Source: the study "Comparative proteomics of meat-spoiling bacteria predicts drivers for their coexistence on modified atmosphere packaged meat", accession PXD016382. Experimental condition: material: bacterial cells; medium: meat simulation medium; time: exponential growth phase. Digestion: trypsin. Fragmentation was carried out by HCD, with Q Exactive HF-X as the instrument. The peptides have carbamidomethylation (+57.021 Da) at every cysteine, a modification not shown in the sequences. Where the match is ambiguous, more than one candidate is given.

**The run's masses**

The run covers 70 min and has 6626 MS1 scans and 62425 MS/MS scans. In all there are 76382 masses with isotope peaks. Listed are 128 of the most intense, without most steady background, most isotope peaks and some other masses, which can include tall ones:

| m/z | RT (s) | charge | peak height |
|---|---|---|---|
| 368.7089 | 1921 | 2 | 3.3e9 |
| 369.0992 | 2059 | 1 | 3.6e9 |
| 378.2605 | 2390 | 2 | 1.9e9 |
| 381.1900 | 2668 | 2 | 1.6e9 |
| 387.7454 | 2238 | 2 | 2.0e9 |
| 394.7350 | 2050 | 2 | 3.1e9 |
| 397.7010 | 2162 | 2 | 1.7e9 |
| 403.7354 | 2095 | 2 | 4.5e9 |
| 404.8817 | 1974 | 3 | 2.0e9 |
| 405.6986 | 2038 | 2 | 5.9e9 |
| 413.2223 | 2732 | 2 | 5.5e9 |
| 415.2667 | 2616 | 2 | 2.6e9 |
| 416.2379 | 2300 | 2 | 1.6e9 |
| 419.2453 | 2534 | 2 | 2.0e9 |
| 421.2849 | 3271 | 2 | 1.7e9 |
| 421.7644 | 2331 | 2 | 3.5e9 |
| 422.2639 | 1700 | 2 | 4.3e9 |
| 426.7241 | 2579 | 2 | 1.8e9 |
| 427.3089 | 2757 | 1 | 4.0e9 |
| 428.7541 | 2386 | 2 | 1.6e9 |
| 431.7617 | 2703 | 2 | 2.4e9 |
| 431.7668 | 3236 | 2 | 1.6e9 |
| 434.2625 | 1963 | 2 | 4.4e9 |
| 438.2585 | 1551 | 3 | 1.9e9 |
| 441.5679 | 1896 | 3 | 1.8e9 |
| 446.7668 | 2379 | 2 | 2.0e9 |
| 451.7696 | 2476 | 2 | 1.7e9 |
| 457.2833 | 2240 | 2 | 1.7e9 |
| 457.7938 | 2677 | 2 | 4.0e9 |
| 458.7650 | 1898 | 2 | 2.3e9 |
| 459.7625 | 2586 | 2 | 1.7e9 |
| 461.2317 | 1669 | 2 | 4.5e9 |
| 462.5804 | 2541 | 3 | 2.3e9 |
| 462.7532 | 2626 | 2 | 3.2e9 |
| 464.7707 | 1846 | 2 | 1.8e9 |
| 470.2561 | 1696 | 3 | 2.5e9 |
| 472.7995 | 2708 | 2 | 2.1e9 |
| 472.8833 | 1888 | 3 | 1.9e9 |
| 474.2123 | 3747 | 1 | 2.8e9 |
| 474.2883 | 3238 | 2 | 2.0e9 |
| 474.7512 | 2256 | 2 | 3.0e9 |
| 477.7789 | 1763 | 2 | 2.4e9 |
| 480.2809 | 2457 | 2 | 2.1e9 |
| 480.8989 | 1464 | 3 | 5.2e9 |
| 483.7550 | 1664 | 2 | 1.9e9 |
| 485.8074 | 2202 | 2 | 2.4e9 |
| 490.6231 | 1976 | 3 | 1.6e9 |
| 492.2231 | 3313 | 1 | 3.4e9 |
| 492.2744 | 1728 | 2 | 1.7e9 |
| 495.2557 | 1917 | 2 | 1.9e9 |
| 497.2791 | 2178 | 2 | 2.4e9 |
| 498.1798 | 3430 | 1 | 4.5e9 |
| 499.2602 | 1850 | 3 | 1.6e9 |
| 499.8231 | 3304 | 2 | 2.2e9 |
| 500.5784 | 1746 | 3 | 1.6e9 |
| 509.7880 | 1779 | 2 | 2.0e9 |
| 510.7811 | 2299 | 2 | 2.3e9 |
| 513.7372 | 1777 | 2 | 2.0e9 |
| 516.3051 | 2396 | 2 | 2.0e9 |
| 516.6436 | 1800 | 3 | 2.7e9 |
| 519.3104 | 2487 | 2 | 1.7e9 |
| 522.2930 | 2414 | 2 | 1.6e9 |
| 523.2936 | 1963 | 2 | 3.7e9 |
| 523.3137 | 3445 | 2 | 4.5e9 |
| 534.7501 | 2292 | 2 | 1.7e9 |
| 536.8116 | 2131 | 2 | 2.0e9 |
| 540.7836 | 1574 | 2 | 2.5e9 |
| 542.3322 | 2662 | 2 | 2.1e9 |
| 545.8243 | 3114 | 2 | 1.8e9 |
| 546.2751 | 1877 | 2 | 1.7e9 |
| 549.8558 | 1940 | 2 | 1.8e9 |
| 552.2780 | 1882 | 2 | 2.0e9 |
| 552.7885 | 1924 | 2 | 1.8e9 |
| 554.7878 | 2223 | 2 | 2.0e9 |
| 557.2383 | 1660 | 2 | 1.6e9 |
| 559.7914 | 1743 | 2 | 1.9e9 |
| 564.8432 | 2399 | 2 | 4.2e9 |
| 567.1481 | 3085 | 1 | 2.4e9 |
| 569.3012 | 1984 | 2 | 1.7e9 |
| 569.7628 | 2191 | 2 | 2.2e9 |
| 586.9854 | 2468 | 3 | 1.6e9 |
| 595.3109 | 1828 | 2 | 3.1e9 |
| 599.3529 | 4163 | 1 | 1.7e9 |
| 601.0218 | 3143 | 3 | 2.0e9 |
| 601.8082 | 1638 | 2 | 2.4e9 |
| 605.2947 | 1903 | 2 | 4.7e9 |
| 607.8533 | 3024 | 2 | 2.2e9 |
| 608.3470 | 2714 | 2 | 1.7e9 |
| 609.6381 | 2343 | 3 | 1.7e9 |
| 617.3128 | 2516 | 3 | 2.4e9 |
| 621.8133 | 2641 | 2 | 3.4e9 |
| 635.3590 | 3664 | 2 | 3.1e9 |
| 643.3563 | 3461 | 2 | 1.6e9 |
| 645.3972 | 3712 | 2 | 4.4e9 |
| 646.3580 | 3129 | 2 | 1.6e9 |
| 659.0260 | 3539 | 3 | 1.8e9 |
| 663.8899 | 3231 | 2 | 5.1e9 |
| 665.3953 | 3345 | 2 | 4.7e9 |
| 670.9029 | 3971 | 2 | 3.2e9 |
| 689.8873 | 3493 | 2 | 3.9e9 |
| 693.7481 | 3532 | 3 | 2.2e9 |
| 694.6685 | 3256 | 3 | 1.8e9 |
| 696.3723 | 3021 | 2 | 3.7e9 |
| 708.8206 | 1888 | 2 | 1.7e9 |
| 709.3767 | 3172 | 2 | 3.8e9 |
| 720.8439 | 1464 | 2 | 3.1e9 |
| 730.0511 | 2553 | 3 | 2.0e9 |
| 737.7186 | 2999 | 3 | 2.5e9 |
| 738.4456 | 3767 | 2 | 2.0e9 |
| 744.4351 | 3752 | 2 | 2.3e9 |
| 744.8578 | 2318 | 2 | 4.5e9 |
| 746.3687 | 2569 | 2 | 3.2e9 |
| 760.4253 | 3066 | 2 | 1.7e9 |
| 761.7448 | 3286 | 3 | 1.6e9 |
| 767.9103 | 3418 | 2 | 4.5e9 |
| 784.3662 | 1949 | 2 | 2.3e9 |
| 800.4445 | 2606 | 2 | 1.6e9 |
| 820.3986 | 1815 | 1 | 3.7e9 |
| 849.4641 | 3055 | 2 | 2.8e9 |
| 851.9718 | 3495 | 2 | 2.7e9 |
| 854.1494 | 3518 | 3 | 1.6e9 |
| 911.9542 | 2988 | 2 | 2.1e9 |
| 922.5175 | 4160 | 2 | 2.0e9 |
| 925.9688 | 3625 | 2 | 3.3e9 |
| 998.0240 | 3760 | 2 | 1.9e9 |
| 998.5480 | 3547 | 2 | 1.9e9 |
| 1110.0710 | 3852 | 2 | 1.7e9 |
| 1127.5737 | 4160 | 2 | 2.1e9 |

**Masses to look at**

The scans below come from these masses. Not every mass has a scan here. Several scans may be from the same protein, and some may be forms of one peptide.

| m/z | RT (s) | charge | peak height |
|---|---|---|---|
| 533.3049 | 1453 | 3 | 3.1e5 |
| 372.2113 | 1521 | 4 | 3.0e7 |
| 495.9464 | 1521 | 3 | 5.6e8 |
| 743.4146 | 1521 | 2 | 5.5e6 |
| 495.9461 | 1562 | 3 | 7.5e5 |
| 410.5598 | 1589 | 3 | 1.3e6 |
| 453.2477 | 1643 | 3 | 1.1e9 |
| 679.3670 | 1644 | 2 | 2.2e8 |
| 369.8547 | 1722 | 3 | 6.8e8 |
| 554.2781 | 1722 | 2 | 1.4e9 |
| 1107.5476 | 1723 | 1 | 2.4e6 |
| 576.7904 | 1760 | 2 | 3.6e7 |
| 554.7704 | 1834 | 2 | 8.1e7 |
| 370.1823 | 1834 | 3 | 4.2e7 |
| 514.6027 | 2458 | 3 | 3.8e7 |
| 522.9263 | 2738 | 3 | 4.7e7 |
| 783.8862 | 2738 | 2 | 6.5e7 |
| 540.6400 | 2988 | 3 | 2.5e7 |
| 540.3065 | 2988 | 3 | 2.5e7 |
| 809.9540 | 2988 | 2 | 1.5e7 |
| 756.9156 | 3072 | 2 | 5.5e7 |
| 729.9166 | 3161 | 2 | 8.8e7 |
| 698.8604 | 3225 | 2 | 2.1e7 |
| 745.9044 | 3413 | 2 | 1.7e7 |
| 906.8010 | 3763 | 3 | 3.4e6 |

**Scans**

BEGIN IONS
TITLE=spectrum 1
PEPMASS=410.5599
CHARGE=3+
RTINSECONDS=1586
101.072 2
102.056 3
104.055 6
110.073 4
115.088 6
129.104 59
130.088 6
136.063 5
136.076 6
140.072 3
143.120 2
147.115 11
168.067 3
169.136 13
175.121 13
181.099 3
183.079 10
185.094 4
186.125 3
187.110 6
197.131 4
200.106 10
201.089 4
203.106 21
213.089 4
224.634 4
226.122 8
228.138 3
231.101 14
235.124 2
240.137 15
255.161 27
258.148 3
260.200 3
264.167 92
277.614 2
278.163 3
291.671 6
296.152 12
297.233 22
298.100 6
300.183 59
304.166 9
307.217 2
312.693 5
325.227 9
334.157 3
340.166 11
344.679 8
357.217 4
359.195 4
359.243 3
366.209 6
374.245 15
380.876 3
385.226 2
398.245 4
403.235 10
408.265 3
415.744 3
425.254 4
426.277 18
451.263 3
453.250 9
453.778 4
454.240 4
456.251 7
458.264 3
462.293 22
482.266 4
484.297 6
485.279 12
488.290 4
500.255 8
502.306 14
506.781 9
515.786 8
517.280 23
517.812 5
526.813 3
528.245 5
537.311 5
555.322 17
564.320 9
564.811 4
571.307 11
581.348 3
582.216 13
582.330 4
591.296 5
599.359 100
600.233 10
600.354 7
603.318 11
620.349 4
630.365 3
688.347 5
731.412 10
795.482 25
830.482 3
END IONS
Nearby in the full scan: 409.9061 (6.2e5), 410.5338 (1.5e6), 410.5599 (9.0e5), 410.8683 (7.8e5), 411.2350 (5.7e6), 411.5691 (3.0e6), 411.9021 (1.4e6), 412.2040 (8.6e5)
Peak assignments:
  175.121 y1
  359.243 y3
  488.290 y4
  603.318 y5
  731.412 y6
  366.209 y6++
  830.482 y7
  415.744 y7++
  451.263 y8++
  515.786 y9++
  200.106 b2
  506.781 y9-H2O++
  571.307 y10-NH3++
  183.079 b2-NH3
  101.072 Imm-Q
  102.056 Imm-E
Match: AQEAVKDEAIR
ID confidence: 90%
From: Small ribosomal subunit protein uS2 (rpsB, A0AAW9K438)

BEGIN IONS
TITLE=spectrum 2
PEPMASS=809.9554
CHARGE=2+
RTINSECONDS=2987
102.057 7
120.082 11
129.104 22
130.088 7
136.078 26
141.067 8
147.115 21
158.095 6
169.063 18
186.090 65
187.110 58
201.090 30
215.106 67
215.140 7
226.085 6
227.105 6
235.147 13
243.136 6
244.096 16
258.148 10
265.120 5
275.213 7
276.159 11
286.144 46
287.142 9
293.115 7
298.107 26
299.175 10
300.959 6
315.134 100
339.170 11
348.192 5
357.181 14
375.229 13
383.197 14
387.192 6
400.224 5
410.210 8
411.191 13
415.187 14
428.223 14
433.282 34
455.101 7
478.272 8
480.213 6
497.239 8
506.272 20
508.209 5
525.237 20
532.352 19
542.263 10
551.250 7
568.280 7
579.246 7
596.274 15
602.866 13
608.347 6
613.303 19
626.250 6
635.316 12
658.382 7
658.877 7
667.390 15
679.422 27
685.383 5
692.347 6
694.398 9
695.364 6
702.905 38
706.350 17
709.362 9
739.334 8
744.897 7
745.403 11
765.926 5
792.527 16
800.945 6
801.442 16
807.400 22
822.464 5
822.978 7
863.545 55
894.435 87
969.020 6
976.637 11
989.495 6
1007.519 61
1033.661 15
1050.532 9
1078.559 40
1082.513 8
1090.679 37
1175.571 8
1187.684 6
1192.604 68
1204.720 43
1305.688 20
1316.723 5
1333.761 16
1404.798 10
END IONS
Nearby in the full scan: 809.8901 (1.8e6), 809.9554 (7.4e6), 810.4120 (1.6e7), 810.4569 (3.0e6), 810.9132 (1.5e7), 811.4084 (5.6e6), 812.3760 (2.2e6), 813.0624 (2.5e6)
Peak assignments:
  147.115 y1
  275.213 y2
  433.282 y4
  532.352 y5
  679.422 y6
  863.545 y8
  976.637 y9
  1033.661 y10
  1090.679 y11
  1204.720 y12
  602.866 y12++
  1333.761 y13
  667.390 y13++
  1404.798 y14
  702.905 y14++
  215.106 b2
  286.144 b3
  415.187 b4
  129.104 y1-H2O
  130.088 y1-NH3
  1187.684 y12-NH3
  658.382 y13-H2O++
  658.877 y13-NH3++
  694.398 y14-NH3++
  626.250 b7-NH3
  739.334 b8-NH3
  187.110 a2
  258.148 a3
  387.192 a4
  800.945 precursor-H2O++
  801.442 precursor-NH3++
  299.175 int. GGIA
  102.057 Imm-E
  120.082 Imm-F
Match: DVAENGGIALFVGTKK
ID confidence: 99%
From: Small ribosomal subunit protein uS2 (rpsB, A0AAW9K438)
Likely co-fragmented peptide: ANELNALSTAEMVEK (2+), giving b2 186.090, y2 276.159, b3 315.134, y3 375.229, b4 428.223, y4 506.272, b5 542.263, b6 613.303, y5 635.316, y6 706.350, y7 807.400, y8 894.435, y9 1007.519, y10 1078.559, y11 1192.604, y12 1305.688

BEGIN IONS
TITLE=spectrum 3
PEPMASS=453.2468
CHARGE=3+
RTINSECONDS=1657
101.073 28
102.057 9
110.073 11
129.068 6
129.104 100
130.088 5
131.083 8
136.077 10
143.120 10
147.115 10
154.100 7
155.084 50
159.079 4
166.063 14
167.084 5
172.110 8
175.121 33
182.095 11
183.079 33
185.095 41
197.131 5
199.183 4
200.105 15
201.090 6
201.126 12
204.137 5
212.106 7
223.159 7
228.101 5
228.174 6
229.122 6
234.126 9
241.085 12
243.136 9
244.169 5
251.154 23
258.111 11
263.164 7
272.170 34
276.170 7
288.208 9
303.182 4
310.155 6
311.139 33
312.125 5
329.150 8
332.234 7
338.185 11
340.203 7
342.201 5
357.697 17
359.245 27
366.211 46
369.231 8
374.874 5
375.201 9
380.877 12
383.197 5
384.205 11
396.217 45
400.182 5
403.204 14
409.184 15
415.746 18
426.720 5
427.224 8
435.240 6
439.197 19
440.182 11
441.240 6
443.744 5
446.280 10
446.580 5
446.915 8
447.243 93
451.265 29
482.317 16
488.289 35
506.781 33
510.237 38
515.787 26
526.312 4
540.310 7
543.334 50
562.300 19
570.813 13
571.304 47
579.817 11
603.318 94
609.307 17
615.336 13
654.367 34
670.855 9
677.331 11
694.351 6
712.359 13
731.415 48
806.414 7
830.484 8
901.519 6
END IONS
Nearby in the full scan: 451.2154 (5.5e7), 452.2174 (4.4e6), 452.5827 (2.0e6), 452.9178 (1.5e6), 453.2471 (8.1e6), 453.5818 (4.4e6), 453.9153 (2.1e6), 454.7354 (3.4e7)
Compared with scan 1, this peptide measures about 128.06 Da heavier. The peaks in common include that scan's y4, y5, y6, y6++, y7, y7++, y8++ and y9++.
Peak assignments:
  175.121 y1
  288.208 y2
  359.245 y3
  488.289 y4
  603.318 y5
  731.415 y6
  366.211 y6++
  830.484 y7
  415.746 y7++
  901.519 y8
  451.265 y8++
  515.787 y9++
  579.817 y10++
  615.336 y11++
  200.105 b2
  357.697 y6-NH3++
  506.781 y9-H2O++
  570.813 y10-H2O++
  571.304 y10-NH3++
  182.095 b2-H2O
  183.079 b2-NH3
  310.155 b3-H2O
  311.139 b3-NH3
  439.197 b4-H2O
  440.182 b4-NH3
  510.237 b5-H2O
  609.307 b6-H2O
  426.720 b8-H2O++
  101.073 a1
  172.110 a2
  447.243 precursor-H2O+++
  201.090 int. EA
  228.174 int. VK
  258.111 int. QE
  329.150 int. AQE
  102.057 Imm-E
Match: QAQEAVKDEAIR
ID confidence: 99%
From: Small ribosomal subunit protein uS2 (rpsB, A0AAW9K438)

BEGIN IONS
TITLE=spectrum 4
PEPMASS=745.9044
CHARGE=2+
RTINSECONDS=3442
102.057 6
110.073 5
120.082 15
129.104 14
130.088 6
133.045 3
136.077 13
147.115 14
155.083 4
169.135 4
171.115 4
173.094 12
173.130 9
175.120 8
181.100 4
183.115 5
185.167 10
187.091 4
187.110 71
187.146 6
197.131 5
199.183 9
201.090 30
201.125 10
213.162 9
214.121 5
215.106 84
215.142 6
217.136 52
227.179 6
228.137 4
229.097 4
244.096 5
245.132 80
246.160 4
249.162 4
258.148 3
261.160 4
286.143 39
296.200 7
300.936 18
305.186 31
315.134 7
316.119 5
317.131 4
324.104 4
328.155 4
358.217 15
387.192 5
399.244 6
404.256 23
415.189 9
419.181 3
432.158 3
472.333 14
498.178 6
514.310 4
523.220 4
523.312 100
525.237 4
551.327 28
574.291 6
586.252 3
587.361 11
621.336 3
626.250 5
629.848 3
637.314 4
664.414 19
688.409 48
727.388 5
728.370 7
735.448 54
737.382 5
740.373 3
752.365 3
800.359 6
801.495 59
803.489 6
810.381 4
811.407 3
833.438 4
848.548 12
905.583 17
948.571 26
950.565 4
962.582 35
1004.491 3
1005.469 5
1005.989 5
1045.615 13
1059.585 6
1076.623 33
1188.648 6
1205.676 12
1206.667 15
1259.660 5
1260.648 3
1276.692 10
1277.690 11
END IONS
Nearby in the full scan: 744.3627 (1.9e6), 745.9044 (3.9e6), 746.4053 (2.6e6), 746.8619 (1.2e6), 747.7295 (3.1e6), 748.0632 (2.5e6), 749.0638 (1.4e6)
Against scan 2, this peptide measures about 128.10 Da lighter. Recurring here: that scan's b2, b3, b4 and y1. Shifted by that mass: scan 2's y4 to 305.186 (y3 here), y5 to 404.256 (y4 here), y6 to 551.327 (y5 here), y8 to 735.448 (y7 here), y11 to 962.582 (y10 here).
Peak assignments:
  147.115 y1
  305.186 y3
  404.256 y4
  551.327 y5
  664.414 y6
  735.448 y7
  962.582 y10
  1076.623 y11
  1205.676 y12
  1276.692 y13
  215.106 b2
  286.143 b3
  415.189 b4
  586.252 b6
  129.104 y1-H2O
  130.088 y1-NH3
  1059.585 y11-NH3
  1188.648 y12-NH3
  629.848 y13-H2O++
  626.250 b7-NH3
  810.381 b9-NH3
  187.110 a2
  258.148 a3
  387.192 a4
  228.137 int. GGI
  229.097 int. NGG
  315.134 int. AEN
  102.057 Imm-E
  120.082 Imm-F
  1277.690 y13 iso1
Match: DVAENGGIALFVGTK
ID confidence: 99%
From: Small ribosomal subunit protein uS2 (rpsB, A0AAW9K438)

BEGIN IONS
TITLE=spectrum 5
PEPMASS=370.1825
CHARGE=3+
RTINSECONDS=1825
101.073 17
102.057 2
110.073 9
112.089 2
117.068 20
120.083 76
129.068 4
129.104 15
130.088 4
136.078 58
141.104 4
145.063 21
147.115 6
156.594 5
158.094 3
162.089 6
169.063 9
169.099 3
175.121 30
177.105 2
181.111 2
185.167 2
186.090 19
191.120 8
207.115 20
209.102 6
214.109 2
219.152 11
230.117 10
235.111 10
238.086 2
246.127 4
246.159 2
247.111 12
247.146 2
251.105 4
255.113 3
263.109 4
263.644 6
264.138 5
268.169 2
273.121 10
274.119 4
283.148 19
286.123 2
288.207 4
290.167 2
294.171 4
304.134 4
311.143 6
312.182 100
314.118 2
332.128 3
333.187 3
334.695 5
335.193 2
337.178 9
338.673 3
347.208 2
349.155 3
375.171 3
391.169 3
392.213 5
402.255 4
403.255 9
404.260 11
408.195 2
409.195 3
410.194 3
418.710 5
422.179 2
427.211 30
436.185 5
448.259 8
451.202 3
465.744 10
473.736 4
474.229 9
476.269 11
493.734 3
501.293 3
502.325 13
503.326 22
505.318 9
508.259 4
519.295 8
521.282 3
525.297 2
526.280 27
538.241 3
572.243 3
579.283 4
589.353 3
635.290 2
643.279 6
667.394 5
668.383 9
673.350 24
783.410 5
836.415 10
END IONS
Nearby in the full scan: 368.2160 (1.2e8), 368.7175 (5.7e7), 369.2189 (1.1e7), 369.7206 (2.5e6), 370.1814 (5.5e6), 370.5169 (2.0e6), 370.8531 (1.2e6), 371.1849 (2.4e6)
Peak assignments:
  175.121 y1
  312.182 y2
  156.594 y2++
  427.211 y3
  214.109 y3++
  526.280 y4
  263.644 y4++
  673.350 y5
  337.178 y5++
  836.415 y6
  418.710 y6++
  145.063 b2
  273.121 b3
  436.185 b4
  158.094 y1-NH3
  294.171 y2-H2O
  410.194 y6-NH3++
  474.229 y7-NH3++
  255.113 b3-H2O
  117.068 a2
  408.195 a4
  186.090 int. GQ
  219.152 int. FV-CO
  247.146 int. FV
  283.148 int. YF-CO
  311.143 int. YF
  349.155 int. GQY
  101.073 Imm-Q
  110.073 Imm-H
  112.089 Imm-R-NH3
  120.083 Imm-F
  136.078 Imm-Y
Match: SGQYFVN[Deamidated]HR
ID confidence: 99%
From: Small ribosomal subunit protein uS2 (rpsB, A0AAW9K438)

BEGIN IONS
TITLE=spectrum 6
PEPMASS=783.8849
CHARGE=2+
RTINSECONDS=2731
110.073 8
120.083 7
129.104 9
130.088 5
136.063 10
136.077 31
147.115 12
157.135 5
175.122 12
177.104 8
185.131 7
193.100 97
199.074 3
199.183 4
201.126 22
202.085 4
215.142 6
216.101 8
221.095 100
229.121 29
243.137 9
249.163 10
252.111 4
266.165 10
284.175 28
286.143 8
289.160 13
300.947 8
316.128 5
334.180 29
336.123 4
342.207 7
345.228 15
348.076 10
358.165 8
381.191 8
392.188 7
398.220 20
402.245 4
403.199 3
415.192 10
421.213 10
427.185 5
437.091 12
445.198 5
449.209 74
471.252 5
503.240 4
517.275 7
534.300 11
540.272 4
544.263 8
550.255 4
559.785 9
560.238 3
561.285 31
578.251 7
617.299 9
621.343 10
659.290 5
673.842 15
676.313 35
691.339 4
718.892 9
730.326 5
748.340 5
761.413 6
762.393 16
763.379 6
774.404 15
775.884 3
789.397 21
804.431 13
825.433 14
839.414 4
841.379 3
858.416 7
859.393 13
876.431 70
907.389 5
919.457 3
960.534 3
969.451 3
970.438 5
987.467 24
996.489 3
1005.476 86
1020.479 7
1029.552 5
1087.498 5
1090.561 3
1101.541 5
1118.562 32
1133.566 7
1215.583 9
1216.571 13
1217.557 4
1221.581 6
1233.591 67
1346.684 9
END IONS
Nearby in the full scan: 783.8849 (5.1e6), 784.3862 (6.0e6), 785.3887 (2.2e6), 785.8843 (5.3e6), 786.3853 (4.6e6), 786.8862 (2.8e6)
Peak assignments:
  147.115 y1
  284.175 y2
  398.220 y3
  561.285 y4
  676.313 y5
  789.397 y6
  876.431 y7
  1005.476 y8
  503.240 y8++
  1118.562 y9
  559.785 y9++
  1233.591 y10
  617.299 y10++
  1346.684 y11
  673.842 y11++
  221.095 b2
  334.180 b3
  449.209 b4
  691.339 b6
  129.104 y1-H2O
  130.088 y1-NH3
  266.165 y2-H2O
  381.191 y3-NH3
  544.263 y4-NH3
  659.290 y5-NH3
  858.416 y7-H2O
  987.467 y8-H2O
  1101.541 y9-NH3
  1215.583 y10-H2O
  1216.571 y10-NH3
  193.100 a2
  421.213 a4
  201.126 int. SI
  215.142 int. IE-CO
  229.121 int. ID
  243.137 int. IE
  252.111 int. NH
  342.207 int. IDI
  358.165 int. DIE
  392.188 int. YID
  445.198 int. DIES
  471.252 int. IDIE
  110.073 Imm-H
  136.077 Imm-Y
Match: GYIDIESIDYNHK
ID confidence: 99%
From: Quaternary amine transport ATP-binding protein (RAK27_17090, A0AAW9JUZ1)

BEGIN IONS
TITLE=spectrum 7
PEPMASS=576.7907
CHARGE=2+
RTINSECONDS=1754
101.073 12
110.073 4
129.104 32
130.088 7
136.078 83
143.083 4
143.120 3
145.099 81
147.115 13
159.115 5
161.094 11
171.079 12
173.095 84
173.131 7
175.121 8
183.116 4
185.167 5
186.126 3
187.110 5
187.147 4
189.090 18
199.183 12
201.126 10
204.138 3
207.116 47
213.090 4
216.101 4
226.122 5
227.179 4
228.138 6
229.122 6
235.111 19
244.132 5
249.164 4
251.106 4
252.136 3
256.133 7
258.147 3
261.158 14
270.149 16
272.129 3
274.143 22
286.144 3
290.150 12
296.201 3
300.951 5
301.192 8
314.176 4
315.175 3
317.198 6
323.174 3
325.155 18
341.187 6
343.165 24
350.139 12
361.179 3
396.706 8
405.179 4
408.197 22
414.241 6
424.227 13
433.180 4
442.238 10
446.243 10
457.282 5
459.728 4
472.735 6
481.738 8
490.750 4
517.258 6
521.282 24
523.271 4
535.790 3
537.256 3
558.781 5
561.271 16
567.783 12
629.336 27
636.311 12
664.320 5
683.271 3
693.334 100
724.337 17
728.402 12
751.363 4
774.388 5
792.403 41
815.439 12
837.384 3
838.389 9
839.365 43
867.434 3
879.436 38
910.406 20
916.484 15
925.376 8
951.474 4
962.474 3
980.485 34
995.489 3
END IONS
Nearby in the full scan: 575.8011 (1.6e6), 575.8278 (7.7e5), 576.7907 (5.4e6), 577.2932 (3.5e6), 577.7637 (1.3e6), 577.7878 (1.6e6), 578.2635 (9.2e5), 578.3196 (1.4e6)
Peak assignments:
  147.115 y1
  261.158 y2
  408.197 y3
  521.282 y4
  636.311 y5
  693.334 y6
  792.403 y7
  396.706 y7++
  879.436 y8
  980.485 y9
  490.750 y9++
  173.095 b2
  274.143 b3
  361.179 b4
  129.104 y1-H2O
  130.088 y1-NH3
  244.132 y2-NH3
  457.282 y4-CH4SO
  629.336 y6-CH4SO
  728.402 y7-CH4SO
  774.388 y7-H2O
  815.439 y8-CH4SO
  916.484 y9-CH4SO
  962.474 y9-H2O
  481.738 y9-H2O++
  517.258 y10-H2O++
  256.133 b3-H2O
  343.165 b4-H2O
  442.238 b5-H2O
  145.099 a2
  567.783 precursor-H2O++
  159.115 int. SV-CO
  161.094 int. TS-CO
  171.079 int. TS-H2O
  187.110 int. SV
  189.090 int. TS
  201.126 int. DI-CO
  229.122 int. DI
  272.129 int. VGD
  286.144 int. GDI
  433.180 int. GDIM[Oxidation]
Match: TATSVGDIM[Oxidation]NK
ID confidence: 99%
From: Quaternary amine transport ATP-binding protein (RAK27_17090, A0AAW9JUZ1)

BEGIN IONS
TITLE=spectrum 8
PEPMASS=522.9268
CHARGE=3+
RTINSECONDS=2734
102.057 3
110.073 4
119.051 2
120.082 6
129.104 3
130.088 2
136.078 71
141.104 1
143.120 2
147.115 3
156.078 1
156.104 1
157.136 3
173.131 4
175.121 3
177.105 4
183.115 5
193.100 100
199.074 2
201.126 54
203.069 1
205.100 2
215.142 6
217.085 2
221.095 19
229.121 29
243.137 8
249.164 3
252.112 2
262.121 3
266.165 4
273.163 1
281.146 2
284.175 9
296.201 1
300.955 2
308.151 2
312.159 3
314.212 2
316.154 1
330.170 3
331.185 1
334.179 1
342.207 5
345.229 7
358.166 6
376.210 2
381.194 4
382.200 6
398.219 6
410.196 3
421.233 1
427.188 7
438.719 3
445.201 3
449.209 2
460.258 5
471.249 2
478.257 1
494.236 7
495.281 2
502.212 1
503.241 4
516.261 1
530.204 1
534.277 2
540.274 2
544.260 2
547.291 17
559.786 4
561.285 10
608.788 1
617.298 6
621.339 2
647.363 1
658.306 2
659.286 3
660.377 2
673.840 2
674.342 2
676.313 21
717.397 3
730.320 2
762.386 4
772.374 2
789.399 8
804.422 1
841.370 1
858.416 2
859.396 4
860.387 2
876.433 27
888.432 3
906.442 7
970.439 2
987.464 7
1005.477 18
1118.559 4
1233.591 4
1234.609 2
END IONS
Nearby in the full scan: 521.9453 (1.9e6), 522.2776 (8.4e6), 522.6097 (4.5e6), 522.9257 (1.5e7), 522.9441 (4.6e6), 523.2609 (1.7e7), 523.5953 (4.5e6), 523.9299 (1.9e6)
Same neutral mass as scan 6, at another charge and at about the same time. Shared peaks include scan 6's y7, y8, y8++, y9, y9++, y10, y10++ and y11++.
Peak assignments:
  147.115 y1
  284.175 y2
  398.219 y3
  561.285 y4
  281.146 y4++
  676.313 y5
  789.399 y6
  876.433 y7
  438.719 y7++
  1005.477 y8
  503.241 y8++
  1118.559 y9
  559.786 y9++
  1233.591 y10
  617.298 y10++
  673.840 y11++
  221.095 b2
  334.179 b3
  449.209 b4
  129.104 y1-H2O
  130.088 y1-NH3
  266.165 y2-H2O
  381.194 y3-NH3
  544.260 y4-NH3
  658.306 y5-H2O
  659.286 y5-NH3
  772.374 y6-NH3
  858.416 y7-H2O
  987.464 y8-H2O
  494.236 y8-H2O++
  608.788 y10-NH3++
  193.100 a2
  173.131 int. SI-CO
  183.115 int. SI-H2O
  199.074 int. ES-H2O
  201.126 int. SI
  215.142 int. IE-CO
  217.085 int. ES
  229.121 int. ID
  243.137 int. IE
  252.112 int. NH
  312.159 int. IES-H2O
  316.154 int. SID
  330.170 int. IES
  342.207 int. IDI
  358.166 int. DIE
  445.201 int. DIES
  471.249 int. IDIE
  530.204 int. DYNH
  102.057 Imm-E
  110.073 Imm-H
  136.078 Imm-Y
  674.342 y11++ iso1
Match: GYIDIESIDYNHK
ID confidence: 99%
From: Quaternary amine transport ATP-binding protein (RAK27_17090, A0AAW9JUZ1)

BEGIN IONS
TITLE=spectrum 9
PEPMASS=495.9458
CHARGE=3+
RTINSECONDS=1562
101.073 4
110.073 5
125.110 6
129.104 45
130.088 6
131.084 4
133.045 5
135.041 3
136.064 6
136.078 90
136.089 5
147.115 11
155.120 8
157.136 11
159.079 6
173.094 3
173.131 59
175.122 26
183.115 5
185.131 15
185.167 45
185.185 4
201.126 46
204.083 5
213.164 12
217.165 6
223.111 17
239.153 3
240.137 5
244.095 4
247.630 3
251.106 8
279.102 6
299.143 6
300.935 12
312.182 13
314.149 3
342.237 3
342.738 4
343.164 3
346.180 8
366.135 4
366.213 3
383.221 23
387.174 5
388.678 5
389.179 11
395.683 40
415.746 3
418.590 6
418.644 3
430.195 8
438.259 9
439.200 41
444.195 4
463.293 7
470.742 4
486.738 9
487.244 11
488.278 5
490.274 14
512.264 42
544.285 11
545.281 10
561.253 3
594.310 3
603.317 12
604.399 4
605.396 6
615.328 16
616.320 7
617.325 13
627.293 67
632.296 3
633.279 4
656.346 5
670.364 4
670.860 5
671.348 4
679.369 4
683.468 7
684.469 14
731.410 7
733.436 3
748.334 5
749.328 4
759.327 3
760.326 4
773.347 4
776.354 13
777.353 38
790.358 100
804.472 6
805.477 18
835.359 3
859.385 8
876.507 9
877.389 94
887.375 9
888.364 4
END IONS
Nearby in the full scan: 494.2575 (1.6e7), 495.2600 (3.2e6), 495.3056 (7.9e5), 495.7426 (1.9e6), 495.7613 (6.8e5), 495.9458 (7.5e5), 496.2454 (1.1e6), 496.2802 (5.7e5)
Compared with scan 3, the neutral mass is about 128.10 Da heavier. The peaks in common include scan 3's y1, y5, y6, y6++, y7++ and y11++.
Peak assignments:
  175.122 y1
  603.317 y5
  731.410 y6
  366.213 y6++
  415.746 y7++
  615.328 y11++
  679.369 y12++
  656.346 b6
  670.364 y12-H2O++
  670.860 y12-NH3++
  239.153 b2-H2O
  240.137 b2-NH3
  438.259 b4-H2O
  490.274 precursor-NH3+++
  101.073 Imm-Q
Match: KQAQEAVKDEAIR
ID confidence: 90%
From: Small ribosomal subunit protein uS2 (rpsB, A0AAW9K438)
Likely co-fragmented peptide: LSYDEAHR (2+), giving b2 201.126, y2 312.182, y3 383.221, y4 512.264, y5 627.293, y6 790.358, y7 877.389

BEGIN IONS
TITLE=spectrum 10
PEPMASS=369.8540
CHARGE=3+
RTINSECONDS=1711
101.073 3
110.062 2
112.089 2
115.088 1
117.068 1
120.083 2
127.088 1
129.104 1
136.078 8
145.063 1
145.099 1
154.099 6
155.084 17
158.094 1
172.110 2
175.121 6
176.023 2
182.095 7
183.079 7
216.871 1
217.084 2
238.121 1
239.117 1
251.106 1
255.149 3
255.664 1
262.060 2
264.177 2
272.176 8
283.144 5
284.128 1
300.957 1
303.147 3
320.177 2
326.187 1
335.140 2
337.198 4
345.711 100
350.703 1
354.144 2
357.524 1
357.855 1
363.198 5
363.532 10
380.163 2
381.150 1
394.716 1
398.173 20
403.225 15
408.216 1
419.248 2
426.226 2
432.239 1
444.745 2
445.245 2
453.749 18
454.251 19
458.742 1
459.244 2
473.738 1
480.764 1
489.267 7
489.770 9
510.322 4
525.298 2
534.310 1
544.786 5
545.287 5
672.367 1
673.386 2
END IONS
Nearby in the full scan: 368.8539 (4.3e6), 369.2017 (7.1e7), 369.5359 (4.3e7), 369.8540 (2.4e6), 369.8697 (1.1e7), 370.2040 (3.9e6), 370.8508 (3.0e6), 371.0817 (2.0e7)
Relative to scan 5, this peptide measures about 0.99 Da lighter. Recurring here: scan 5's b2 and y1. Shifted by that mass: that scan's y3 to 426.226, y4 to 525.298, y5 to 672.367.
Peak assignments:
  175.121 y1
  426.226 y3
  525.298 y4
  672.367 y5
  145.063 b2
  158.094 y1-NH3
  408.216 y3-H2O
  473.738 y7-NH3++
  117.068 a2
  101.073 Imm-Q
  112.089 Imm-R-NH3
  120.083 Imm-F
  136.078 Imm-Y
Match: SGQYFVNHR
ID confidence: 90%
From: Small ribosomal subunit protein uS2 (rpsB, A0AAW9K438)

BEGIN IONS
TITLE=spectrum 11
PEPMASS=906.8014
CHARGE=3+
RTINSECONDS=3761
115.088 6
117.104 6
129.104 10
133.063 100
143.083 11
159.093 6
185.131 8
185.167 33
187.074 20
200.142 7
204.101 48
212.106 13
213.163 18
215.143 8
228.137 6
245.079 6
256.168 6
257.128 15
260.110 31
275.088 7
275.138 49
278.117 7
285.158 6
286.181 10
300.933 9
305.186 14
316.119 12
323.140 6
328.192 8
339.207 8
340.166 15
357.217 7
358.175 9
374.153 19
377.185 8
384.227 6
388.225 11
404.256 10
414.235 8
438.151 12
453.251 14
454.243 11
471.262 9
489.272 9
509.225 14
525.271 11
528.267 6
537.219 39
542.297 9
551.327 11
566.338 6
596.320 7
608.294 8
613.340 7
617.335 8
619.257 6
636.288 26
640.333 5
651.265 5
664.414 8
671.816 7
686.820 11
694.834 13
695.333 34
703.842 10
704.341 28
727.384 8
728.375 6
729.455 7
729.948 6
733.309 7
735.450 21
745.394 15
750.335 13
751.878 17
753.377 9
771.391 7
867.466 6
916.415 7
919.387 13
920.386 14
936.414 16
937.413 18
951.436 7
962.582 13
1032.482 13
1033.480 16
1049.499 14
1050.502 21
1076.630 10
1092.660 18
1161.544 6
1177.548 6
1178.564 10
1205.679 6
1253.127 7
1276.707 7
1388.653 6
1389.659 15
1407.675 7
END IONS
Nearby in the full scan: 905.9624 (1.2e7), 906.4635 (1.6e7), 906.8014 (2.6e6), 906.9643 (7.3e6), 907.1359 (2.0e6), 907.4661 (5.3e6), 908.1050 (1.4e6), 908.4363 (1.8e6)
Peak assignments:
  305.186 y3
  404.256 y4
  551.327 y5
  664.414 y6
  735.450 y7
  962.582 y10
  1076.630 y11
  1205.679 y12
  1276.707 y13
  1253.127 y23++
  213.163 b2
  328.192 b3
  671.816 b11++
  129.104 y1-H2O
  185.167 a2
Match: LVDEAYNYMKDVAENGGIALFVGTK via the M+1 peak
ID confidence: 90%
From: Small ribosomal subunit protein uS2 (rpsB, A0AAW9K438)

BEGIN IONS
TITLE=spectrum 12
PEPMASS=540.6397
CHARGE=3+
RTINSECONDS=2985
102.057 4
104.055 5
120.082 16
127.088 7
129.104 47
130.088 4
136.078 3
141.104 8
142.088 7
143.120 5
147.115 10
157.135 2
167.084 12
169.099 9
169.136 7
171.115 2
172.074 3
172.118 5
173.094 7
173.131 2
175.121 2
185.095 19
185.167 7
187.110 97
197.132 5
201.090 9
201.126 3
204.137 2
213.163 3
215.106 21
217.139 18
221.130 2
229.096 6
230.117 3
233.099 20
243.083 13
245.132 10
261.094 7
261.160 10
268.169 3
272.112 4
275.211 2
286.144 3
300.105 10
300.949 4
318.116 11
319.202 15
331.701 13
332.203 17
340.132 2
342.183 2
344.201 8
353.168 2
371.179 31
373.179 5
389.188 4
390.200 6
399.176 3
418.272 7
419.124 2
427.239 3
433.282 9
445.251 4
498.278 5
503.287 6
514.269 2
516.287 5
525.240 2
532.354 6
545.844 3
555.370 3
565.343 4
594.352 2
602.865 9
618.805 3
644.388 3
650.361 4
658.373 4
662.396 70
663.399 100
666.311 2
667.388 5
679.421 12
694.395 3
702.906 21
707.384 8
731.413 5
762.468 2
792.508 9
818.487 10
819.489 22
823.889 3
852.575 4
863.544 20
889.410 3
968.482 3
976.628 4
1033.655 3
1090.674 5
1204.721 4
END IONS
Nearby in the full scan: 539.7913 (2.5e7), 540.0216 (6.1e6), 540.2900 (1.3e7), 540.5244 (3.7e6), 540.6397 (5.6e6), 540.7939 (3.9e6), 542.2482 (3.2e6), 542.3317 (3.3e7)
Peak assignments:
  147.115 y1
  275.211 y2
  433.282 y4
  532.354 y5
  679.421 y6
  792.508 y7
  863.544 y8
  976.628 y9
  1033.655 y10
  1090.674 y11
  545.844 y11++
  1204.721 y12
  602.865 y12++
  667.388 y13++
  702.906 y14++
  215.106 b2
  286.144 b3
  129.104 y1-H2O
  130.088 y1-NH3
  662.396 y6-NH3
  331.701 y6-NH3++
  594.352 y12-NH3++
  658.373 y13-H2O++
  694.395 y14-NH3++
  187.110 a2
  229.096 int. NGG
  332.203 int. ALF
  342.183 int. NGGI
  102.057 Imm-E
  120.082 Imm-F
  663.399 y6-NH3 iso1
Match: DVAENGGIALFVGTKK via the M+1 peak
ID confidence: 99%
From: Small ribosomal subunit protein uS2 (rpsB, A0AAW9K438)

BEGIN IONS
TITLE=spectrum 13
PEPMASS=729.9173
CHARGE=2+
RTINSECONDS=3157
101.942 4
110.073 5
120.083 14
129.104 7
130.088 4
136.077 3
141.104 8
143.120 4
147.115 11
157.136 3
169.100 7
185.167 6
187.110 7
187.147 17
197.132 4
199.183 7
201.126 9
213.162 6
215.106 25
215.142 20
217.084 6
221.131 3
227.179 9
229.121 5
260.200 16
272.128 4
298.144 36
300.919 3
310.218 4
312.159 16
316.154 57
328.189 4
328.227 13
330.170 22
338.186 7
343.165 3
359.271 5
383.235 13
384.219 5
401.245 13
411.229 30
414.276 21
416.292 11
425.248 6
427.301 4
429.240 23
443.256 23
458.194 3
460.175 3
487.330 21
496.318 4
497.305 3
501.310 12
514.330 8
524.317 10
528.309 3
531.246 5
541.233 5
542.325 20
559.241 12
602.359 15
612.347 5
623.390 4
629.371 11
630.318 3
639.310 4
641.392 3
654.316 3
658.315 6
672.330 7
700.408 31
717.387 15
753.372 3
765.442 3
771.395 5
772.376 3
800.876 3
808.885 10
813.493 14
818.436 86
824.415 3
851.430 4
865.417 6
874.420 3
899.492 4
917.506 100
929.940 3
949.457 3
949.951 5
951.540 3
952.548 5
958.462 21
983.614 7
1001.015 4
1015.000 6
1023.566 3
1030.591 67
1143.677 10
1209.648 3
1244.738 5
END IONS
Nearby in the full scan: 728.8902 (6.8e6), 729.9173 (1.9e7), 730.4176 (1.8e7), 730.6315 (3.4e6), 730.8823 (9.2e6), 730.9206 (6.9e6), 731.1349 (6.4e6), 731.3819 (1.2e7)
Peak assignments:
  147.115 y1
  260.200 y2
  359.271 y3
  416.292 y4
  487.330 y5
  602.359 y6
  717.387 y7
  818.436 y8
  917.506 y9
  1030.591 y10
  1143.677 y11
  215.106 b2
  316.154 b3
  429.240 b4
  542.325 b5
  641.392 b6
  129.104 y1-H2O
  130.088 y1-NH3
  899.492 y9-H2O
  298.144 b3-H2O
  411.229 b4-H2O
  524.317 b5-H2O
  623.390 b6-H2O
  187.110 a2
  401.245 a4
  514.330 a5
  185.167 int. LV-CO
  187.147 int. TL-CO
  197.132 int. TL-H2O
  199.183 int. LL-CO
  201.126 int. VT
  213.162 int. LV
  215.142 int. TL
  217.084 int. DT
  227.179 int. LL
  310.218 int. TLL-H2O
  312.159 int. DTL-H2O
  328.227 int. TLL
  330.170 int. DTL
  343.165 int. DAGV
  443.256 int. DTLL
Match: VDTLLVTDDAGVLK
ID confidence: 99%
From: Quaternary amine transport ATP-binding protein (RAK27_17090, A0AAW9JUZ1)

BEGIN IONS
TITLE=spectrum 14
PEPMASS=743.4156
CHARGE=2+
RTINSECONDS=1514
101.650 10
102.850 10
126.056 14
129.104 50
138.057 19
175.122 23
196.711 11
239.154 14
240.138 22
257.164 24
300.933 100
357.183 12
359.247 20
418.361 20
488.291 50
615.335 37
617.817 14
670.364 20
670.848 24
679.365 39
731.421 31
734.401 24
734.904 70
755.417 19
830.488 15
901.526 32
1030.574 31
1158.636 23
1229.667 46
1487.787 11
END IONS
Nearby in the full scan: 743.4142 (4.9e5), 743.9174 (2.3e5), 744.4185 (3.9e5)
Same neutral mass as scan 9, in a different charge state. Shared peaks include that scan's y1, y6, y11++ and y12++.
Peak assignments:
  175.122 y1
  359.247 y3
  488.291 y4
  731.421 y6
  830.488 y7
  901.526 y8
  1030.574 y9
  1158.636 y10
  1229.667 y11
  615.335 y11++
  679.365 y12++
  257.164 b2
  755.417 b7
  670.364 y12-H2O++
  670.848 y12-NH3++
  239.154 b2-H2O
  240.138 b2-NH3
  734.904 precursor-NH3++
Match: KQAQEAVKDEAIR
ID confidence: 99%
From: Small ribosomal subunit protein uS2 (rpsB, A0AAW9K438)

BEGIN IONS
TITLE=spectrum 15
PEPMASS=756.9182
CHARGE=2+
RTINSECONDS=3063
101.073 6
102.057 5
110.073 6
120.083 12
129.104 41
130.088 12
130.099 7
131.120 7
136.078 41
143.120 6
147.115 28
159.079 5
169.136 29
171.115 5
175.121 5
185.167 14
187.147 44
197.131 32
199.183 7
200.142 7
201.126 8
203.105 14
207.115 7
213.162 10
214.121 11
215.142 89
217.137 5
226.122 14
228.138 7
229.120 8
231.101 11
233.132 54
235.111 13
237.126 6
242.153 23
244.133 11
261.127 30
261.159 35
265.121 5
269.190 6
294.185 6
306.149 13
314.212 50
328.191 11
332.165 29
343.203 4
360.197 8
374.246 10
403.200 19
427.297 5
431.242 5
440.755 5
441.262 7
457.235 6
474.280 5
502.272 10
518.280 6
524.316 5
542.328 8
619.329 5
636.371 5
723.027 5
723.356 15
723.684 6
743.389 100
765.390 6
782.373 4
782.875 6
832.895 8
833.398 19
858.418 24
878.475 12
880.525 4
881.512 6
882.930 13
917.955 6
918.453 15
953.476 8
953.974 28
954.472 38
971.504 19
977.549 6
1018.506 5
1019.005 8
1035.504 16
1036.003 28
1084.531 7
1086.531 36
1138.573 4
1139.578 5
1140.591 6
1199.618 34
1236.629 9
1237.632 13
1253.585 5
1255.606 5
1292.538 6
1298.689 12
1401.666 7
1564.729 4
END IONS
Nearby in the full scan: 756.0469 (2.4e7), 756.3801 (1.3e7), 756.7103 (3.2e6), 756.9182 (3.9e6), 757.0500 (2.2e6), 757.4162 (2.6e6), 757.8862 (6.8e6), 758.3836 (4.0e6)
Peak assignments: none
Match: no reliable match

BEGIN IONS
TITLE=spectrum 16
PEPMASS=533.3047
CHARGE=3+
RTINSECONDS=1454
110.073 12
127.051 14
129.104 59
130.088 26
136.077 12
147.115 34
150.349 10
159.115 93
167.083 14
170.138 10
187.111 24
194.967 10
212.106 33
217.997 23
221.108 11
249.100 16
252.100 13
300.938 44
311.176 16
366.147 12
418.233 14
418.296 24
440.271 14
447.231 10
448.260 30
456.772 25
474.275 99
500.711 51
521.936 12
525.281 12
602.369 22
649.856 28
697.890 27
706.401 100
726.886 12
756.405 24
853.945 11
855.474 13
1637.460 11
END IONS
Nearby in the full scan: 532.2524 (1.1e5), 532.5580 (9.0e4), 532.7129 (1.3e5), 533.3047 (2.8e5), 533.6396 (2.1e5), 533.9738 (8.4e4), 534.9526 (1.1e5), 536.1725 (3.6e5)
Peak assignments: none
Match: unassigned

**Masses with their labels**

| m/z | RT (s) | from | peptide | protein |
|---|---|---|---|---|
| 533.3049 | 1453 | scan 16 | unknown | - |
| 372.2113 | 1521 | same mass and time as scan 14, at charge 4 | KQAQEAVKDEAIR | rpsB |
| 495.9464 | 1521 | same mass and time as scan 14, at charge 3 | KQAQEAVKDEAIR | rpsB |
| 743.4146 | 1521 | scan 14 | KQAQEAVKDEAIR | rpsB |
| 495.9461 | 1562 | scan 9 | KQAQEAVKDEAIR | rpsB |
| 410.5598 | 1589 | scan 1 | AQEAVKDEAIR | rpsB |
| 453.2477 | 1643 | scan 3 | QAQEAVKDEAIR | rpsB |
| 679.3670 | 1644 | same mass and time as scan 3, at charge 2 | QAQEAVKDEAIR | rpsB |
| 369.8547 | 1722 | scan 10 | SGQYFVNHR | rpsB |
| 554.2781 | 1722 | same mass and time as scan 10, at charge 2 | SGQYFVNHR | rpsB |
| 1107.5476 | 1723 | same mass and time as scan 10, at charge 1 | SGQYFVNHR | rpsB |
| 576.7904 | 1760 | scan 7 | TATSVGDIM[Oxidation]NK | Quaternary amine transport ATP-binding protein (A0AAW9JUZ1) |
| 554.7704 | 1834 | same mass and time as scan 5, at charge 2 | SGQYFVN[Deamidated]HR | rpsB |
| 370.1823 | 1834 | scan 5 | SGQYFVN[Deamidated]HR | rpsB |
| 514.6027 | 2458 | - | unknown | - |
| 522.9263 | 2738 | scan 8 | GYIDIESIDYNHK | Quaternary amine transport ATP-binding protein (A0AAW9JUZ1) |
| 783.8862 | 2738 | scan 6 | GYIDIESIDYNHK | Quaternary amine transport ATP-binding protein (A0AAW9JUZ1) |
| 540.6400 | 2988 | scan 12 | DVAENGGIALFVGTKK via the M+1 peak | rpsB |
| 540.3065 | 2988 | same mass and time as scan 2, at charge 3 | DVAENGGIALFVGTKK | rpsB |
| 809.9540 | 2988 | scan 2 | DVAENGGIALFVGTKK | rpsB |
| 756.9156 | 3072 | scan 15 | unknown | - |
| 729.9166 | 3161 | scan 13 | VDTLLVTDDAGVLK | Quaternary amine transport ATP-binding protein (A0AAW9JUZ1) |
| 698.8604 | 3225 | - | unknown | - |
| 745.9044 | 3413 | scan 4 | DVAENGGIALFVGTK | rpsB |
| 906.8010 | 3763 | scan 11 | LVDEAYNYMKDVAENGGIALFVGTK via the M+1 peak | rpsB |

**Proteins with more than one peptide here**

- Scans 1, 2, 3, 4, 5, 9, 10, 11, 12 and 14: 7 peptides of Small ribosomal subunit protein uS2 (rpsB, A0AAW9K438). These scans cover residues 49-95 of its 264 residues.
- Scans 6, 7, 8 and 13: 3 peptides of Quaternary amine transport ATP-binding protein (RAK27_17090, A0AAW9JUZ1). These scans cover residues 280-317 of its 395 residues.